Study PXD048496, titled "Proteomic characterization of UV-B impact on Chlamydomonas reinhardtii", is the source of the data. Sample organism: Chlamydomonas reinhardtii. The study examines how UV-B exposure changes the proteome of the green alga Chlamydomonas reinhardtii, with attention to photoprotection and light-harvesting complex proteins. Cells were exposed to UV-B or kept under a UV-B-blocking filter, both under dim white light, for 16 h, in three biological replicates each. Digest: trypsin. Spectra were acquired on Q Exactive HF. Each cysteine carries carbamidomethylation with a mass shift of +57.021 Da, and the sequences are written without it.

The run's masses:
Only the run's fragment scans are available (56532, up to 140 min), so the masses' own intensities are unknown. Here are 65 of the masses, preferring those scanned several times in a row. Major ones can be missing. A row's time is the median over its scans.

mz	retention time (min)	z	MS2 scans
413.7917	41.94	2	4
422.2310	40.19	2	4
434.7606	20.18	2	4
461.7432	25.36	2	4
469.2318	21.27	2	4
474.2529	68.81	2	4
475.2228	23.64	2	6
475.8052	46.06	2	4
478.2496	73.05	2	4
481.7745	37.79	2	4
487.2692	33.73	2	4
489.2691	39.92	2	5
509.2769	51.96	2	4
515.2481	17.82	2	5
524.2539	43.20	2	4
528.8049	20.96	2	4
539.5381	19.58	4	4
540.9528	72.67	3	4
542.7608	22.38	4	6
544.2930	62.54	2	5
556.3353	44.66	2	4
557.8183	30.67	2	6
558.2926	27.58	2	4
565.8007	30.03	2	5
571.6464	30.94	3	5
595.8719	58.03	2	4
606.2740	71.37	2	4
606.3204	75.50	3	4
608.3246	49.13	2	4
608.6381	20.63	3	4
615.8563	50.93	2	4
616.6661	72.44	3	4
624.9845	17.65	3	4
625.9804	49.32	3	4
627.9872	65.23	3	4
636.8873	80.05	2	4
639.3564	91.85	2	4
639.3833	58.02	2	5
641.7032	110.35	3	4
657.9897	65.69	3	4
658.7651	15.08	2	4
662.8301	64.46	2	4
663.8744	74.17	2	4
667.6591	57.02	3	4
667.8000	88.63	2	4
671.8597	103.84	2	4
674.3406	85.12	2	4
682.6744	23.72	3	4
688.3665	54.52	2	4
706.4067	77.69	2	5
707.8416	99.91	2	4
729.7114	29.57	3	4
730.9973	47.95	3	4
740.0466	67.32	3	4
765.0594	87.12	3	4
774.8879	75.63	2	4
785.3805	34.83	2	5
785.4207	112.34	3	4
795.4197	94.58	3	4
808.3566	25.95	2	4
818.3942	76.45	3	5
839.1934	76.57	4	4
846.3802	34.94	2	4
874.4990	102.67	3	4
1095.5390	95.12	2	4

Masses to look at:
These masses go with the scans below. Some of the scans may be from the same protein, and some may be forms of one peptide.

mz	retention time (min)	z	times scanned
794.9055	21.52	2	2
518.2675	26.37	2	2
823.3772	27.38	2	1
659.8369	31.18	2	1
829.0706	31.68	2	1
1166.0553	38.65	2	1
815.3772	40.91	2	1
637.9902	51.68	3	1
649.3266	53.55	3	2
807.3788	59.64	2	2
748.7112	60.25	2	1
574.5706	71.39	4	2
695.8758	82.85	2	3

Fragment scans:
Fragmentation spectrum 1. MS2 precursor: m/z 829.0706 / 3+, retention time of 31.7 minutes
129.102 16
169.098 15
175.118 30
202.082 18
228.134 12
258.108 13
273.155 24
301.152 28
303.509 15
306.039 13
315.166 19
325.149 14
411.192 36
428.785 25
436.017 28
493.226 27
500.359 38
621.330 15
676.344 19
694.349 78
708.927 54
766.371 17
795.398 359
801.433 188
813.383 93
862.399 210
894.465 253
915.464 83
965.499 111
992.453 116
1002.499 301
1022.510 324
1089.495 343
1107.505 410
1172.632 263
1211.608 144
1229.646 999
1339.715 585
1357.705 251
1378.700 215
Candidates: {"RLFGDASDASSPASTGAVTVEYQR": 0.90}
Protein: Uncharacterized protein (CHLRE_06g251150v5, A8HYP8)
Fragment ions:
- b(11), 1107.505
- y(6), 795.398
- b(11)-H2O, 1089.495
- y(9), 1022.510
- y(7), 894.465
- y(13), 1378.700
- b(8), 862.399
- y(8), 965.499
- y(5), 694.349
- y(1), 175.118
- TVEY internal, 493.226
- y(5)-H2O, 676.344
- PA internal, 169.098
- GAV internal, 228.134

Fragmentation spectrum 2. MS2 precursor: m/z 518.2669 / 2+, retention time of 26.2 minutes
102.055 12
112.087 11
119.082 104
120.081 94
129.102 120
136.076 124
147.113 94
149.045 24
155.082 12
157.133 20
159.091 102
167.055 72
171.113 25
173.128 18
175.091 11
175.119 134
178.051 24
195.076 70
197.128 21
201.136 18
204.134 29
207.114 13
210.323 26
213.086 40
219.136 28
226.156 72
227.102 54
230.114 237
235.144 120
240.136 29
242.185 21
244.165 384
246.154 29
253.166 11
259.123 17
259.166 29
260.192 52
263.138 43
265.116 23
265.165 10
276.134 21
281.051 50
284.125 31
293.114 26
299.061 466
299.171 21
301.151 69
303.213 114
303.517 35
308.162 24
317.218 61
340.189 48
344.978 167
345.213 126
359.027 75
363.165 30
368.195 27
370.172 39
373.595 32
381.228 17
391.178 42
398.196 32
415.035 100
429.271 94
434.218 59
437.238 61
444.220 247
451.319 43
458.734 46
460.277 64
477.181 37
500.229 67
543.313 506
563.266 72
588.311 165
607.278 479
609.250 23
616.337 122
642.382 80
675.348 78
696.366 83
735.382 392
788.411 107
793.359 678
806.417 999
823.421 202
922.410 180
Candidates: {"TQAFGWTPK": 0.99}
Protein: Uncharacterized protein (CHLRE_06g251150v5, A8HYP8)
Fragment ions:
- y(7), 806.417
- y(6), 735.382
- y(2), 244.165
- b(2), 230.114
- y(5), 588.311
- y(3), 345.213
- y(1)-H2O, 129.102
- y(7)-H2O, 788.411
- W immonium, 159.091
- F immonium, 120.081
- y(1), 147.113
- y(2)-H2O, 226.156
- b(3), 301.151
- y(8)-H2O^2+, 458.734
- FGW internal, 391.178
- b(2)-NH3, 213.086
- b(3)-NH3, 284.125
- y(6)^2+, 368.195
- AFG internal, 276.134

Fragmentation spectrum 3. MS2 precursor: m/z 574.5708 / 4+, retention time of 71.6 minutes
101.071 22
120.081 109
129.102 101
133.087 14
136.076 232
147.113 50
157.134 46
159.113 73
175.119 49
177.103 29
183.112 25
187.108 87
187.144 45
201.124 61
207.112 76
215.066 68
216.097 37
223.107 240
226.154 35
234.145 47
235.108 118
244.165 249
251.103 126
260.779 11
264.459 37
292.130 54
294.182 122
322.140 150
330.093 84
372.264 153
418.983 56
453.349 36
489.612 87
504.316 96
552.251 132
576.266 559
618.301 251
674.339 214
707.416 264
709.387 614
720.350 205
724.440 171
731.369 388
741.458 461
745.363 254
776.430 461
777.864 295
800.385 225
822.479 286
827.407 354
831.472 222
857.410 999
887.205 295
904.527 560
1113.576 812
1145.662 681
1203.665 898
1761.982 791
Candidates: {"VSYAITTDKLDALYQQLKPK": 0.90}
Protein: Dihydrolipoamide acetyltransferase component of pyruvate dehydrogenase complex (CHLRE_03g158900v5, A0A2K3DW88)
Fragment ions:
- y(10), 1203.665
- y(15), 1761.982
- y(7), 904.527
- y(6), 741.458
- y(2), 244.165
- Y immonium, 136.076
- y(6)-NH3, 724.440
- y(3), 372.264
- SYA internal, 322.140
- y(1)-H2O, 129.102
- b(2), 187.108
- a(2), 159.113
- y(1), 147.113
- y(2)-H2O, 226.154
- Q immonium, 101.071

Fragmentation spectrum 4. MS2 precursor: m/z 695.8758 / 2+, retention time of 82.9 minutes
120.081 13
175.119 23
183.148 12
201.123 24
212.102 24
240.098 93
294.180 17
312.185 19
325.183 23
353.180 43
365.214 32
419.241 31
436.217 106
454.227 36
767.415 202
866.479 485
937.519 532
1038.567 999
Candidates: unassigned

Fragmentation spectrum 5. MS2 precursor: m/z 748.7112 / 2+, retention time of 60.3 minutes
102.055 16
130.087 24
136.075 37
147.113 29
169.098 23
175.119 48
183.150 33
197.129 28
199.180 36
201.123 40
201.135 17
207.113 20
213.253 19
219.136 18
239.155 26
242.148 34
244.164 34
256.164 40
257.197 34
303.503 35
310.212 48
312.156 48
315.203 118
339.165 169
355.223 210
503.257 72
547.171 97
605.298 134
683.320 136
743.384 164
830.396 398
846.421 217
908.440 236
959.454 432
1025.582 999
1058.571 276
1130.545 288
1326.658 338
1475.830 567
Candidates: unknown

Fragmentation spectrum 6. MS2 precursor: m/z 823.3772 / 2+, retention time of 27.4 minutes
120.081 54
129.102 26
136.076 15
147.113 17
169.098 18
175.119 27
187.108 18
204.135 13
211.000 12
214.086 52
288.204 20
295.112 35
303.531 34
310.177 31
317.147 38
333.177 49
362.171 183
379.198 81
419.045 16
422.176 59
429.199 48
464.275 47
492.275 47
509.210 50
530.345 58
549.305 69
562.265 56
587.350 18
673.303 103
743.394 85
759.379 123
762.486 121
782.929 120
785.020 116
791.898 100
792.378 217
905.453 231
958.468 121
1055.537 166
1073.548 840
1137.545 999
Candidates: {"DVFM[+15.9949]PALSSTM[+15.9949]TEGK": 0.90}
Protein: Dihydrolipoamide acetyltransferase component of pyruvate dehydrogenase complex (CHLRE_03g158900v5, A0A2K3DW88)
Fragment ions:
- y(11), 1137.545
- y(11)-CH4SO, 1073.548
- y(9)-CH4SO, 905.453
- y(8)-CH4SO, 792.378
- b(3), 362.171
- F immonium, 120.081
- b(4), 509.210
- y(3), 333.177
- y(1)-H2O, 129.102
- a(2), 187.108
- y(1), 147.113
- y(2), 204.135

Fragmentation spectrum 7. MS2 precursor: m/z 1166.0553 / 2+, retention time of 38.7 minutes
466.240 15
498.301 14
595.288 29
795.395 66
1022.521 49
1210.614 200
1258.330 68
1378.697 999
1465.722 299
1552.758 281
Candidates: {"LFGDASDASSPASTGAVTVEYQR isolated at M+2": 0.90}
Protein: Uncharacterized protein (CHLRE_06g251150v5, A8HYP8)
Fragment ions:
- y(13), 1378.697
- y(14), 1465.722
- y(15), 1552.758
- y(11), 1210.614
- y(6), 795.395
- y(9), 1022.521
- y(4), 595.288
- y(3), 466.240

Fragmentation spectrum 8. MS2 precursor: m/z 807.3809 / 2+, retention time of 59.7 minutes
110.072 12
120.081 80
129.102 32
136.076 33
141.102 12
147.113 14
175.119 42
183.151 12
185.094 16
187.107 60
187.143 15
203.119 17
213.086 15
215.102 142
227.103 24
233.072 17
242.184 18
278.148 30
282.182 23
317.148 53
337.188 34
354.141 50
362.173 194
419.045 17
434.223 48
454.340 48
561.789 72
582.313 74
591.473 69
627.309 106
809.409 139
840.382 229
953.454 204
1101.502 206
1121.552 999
Candidates: {"DVFMPALSSTMTEGK": 0.99}
Protein: Dihydrolipoamide acetyltransferase component of pyruvate dehydrogenase complex (CHLRE_03g158900v5, A0A2K3DW88)
Fragment ions:
- y(11), 1121.552
- y(8), 840.382
- y(9), 953.454
- b(3), 362.173
- b(2), 215.102
- F immonium, 120.081
- a(2), 187.107
- y(4), 434.223
- y(1)-H2O, 129.102
- PAL internal, 282.182
- y(1), 147.113

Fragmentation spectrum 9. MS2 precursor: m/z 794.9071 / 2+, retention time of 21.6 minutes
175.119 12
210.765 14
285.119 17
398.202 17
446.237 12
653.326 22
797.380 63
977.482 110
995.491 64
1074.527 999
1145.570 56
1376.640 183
Candidates: {"LVSGSAPGGGAAAFAAER": 0.90}
Protein: DNA-directed RNA polymerase subunit beta (CHLRE_07g322176v5, A0A2K3DJ39)
Fragment ions:
- y(12), 1074.527
- y(11), 977.482
- y(13), 1145.570
- y(4), 446.237
- y(1), 175.119

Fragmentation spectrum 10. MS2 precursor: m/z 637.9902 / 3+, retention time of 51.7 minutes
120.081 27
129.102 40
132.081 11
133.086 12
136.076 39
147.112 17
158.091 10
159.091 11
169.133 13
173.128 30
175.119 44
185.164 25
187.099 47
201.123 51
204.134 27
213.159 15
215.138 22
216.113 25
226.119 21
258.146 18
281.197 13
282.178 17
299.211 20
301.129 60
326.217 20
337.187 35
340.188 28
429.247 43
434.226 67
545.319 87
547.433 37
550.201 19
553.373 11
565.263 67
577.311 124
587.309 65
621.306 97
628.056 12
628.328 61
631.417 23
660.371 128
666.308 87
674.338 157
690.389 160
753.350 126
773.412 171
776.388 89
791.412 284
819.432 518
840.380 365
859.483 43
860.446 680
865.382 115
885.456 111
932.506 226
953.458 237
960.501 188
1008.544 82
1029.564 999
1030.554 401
Against scan 8, the neutral mass is about 298.20 Da heavier. Recurring here: scan 8's y(1), y(4), y(8) and y(9). Moved by the same mass: that scan's b(3) to 660.371 (b(6) here).
Candidates: {"AVKDVFMPALSSTMTEGK": 0.99}
Protein: Dihydrolipoamide acetyltransferase component of pyruvate dehydrogenase complex (CHLRE_03g158900v5, A0A2K3DW88)
Fragment ions:
- y(8), 840.380
- b(7), 791.412
- y(9), 953.458
- b(7)-H2O, 773.412
- b(6), 660.371
- y(7), 753.350
- y(6), 666.308
- y(4), 434.226
- y(5), 565.263
- y(1)-H2O, 129.102
- y(2), 204.134
- F immonium, 120.081
- b(3), 299.211
- y(1), 147.112
- b(3)-NH3, 282.178
- b(3)-H2O, 281.197

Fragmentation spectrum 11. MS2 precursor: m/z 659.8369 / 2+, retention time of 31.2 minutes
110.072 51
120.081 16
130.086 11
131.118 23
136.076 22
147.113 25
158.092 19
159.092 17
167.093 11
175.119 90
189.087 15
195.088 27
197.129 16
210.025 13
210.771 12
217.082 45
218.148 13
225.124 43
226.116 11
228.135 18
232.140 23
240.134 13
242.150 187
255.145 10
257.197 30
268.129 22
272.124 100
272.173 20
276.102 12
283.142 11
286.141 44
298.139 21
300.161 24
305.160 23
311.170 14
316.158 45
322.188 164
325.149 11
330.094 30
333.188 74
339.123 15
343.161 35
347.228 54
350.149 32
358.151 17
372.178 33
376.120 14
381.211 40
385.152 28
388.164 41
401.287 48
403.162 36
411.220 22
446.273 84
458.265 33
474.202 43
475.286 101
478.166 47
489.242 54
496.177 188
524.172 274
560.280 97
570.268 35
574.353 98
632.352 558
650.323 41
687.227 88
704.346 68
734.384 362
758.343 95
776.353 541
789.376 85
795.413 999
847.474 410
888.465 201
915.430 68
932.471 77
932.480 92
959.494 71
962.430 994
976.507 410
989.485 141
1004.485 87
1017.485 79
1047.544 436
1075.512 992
Candidates: {"GDVAELCVQSLK": 0.99}
Protein: NAD(P)-binding domain-containing protein (CHLRE_06g279850v5, A0A2K3DPM9)
Fragment ions:
- y(9), 1047.544
- y(7), 847.474
- y(8), 976.507
- y(6), 734.384
- y(4), 475.286
- b(3), 272.124
- y(5), 574.353
- y(8)-NH3, 959.494
- y(3), 347.228
- DVA internal, 286.141
- AELC internal, 474.202
- CVQ internal, 388.164
- ELC internal, 403.162
- b(4), 343.161
- y(4)-NH3, 458.265
- ELC-H2O internal, 385.152
- y(1), 147.113
- b(4)-H2O, 325.149
- y(1)-NH3, 130.086

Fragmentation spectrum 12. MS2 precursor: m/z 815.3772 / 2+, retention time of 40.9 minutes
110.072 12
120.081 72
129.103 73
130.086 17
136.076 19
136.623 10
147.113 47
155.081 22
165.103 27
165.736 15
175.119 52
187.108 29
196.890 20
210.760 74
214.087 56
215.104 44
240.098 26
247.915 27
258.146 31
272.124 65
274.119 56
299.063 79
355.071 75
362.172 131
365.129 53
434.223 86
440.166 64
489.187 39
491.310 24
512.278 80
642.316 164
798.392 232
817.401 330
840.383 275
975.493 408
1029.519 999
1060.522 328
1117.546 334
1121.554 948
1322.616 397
Against scan 6, the neutral mass is about 16.00 Da lighter. Shared peaks include that scan's b(3) and y(1). Shifted by that mass: scan 6's y(11) to 1121.554.
Candidates: {"DVFM[+15.9949]PALSSTMTEGK": 0.90}
Protein: Dihydrolipoamide acetyltransferase component of pyruvate dehydrogenase complex (CHLRE_03g158900v5, A0A2K3DW88)
Fragment ions:
- y(11), 1121.554
- y(8), 840.383
- b(3), 362.172
- y(4), 434.223
- y(1)-H2O, 129.103
- F immonium, 120.081
- y(1), 147.113
- b(2), 215.104
- a(2), 187.108
- y(1)-NH3, 130.086

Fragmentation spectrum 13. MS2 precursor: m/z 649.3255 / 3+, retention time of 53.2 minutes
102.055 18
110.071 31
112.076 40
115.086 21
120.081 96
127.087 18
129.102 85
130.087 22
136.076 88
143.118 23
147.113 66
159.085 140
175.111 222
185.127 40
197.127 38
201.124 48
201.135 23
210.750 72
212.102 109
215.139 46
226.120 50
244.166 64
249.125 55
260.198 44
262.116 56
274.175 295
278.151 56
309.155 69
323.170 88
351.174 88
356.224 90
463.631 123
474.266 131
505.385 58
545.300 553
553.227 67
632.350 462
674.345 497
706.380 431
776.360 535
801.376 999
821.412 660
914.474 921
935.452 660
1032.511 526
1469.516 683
Candidates: {"KNQDTVDLPNFEAAIDR": 0.90}
Protein: AAA+ ATPase domain-containing protein (CHLRE_01g019850v5, A0A2K3E613)
Fragment ions:
- b(7), 801.376
- b(8), 914.474
- y(7), 821.412
- y(8), 935.452
- y(5), 545.300
- y(9), 1032.511
- y(6), 674.345
- y(4), 474.266
- PN internal, 212.102
- F immonium, 120.081
- NF internal, 262.116
- b(2)-NH3, 226.120
- TV internal, 201.124
- AI internal, 185.127
- E immonium, 102.055

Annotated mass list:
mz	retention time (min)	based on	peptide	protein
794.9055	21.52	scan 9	LVSGSAPGGGAAAFAAER	DNA-directed RNA polymerase subunit beta (A0A2K3DJ39)
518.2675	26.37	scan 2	TQAFGWTPK	Uncharacterized protein (A8HYP8)
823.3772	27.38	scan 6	DVFM[+15.9949]PALSSTM[+15.9949]TEGK	Dihydrolipoamide acetyltransferase component of pyruvate dehydrogenase complex (A0A2K3DW88)
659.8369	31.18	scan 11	GDVAELCVQSLK	NAD(P)-binding domain-containing protein (A0A2K3DPM9)
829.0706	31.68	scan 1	RLFGDASDASSPASTGAVTVEYQR	Uncharacterized protein (A8HYP8)
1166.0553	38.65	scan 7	LFGDASDASSPASTGAVTVEYQR isolated at M+2	Uncharacterized protein (A8HYP8)
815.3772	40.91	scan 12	DVFM[+15.9949]PALSSTMTEGK	Dihydrolipoamide acetyltransferase component of pyruvate dehydrogenase complex (A0A2K3DW88)
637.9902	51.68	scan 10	AVKDVFMPALSSTMTEGK	Dihydrolipoamide acetyltransferase component of pyruvate dehydrogenase complex (A0A2K3DW88)
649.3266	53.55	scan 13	KNQDTVDLPNFEAAIDR	AAA+ ATPase domain-containing protein (A0A2K3E613)
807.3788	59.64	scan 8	DVFMPALSSTMTEGK	Dihydrolipoamide acetyltransferase component of pyruvate dehydrogenase complex (A0A2K3DW88)
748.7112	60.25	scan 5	unassigned	-
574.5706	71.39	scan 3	VSYAITTDKLDALYQQLKPK	Dihydrolipoamide acetyltransferase component of pyruvate dehydrogenase complex (A0A2K3DW88)
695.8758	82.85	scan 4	unassigned	-

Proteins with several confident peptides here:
- Scans 1, 2 and 7: 3 peptides of Uncharacterized protein (CHLRE_06g251150v5, A8HYP8). These scans cover residues 47-70 and 92-100 of its 144 residues.
- Scans 3, 6, 8, 10 and 12: 3 peptides of Dihydrolipoamide acetyltransferase component of pyruvate dehydrogenase complex (CHLRE_03g158900v5, A0A2K3DW88). These scans cover residues 33-50 and 298-317 of its 494 residues.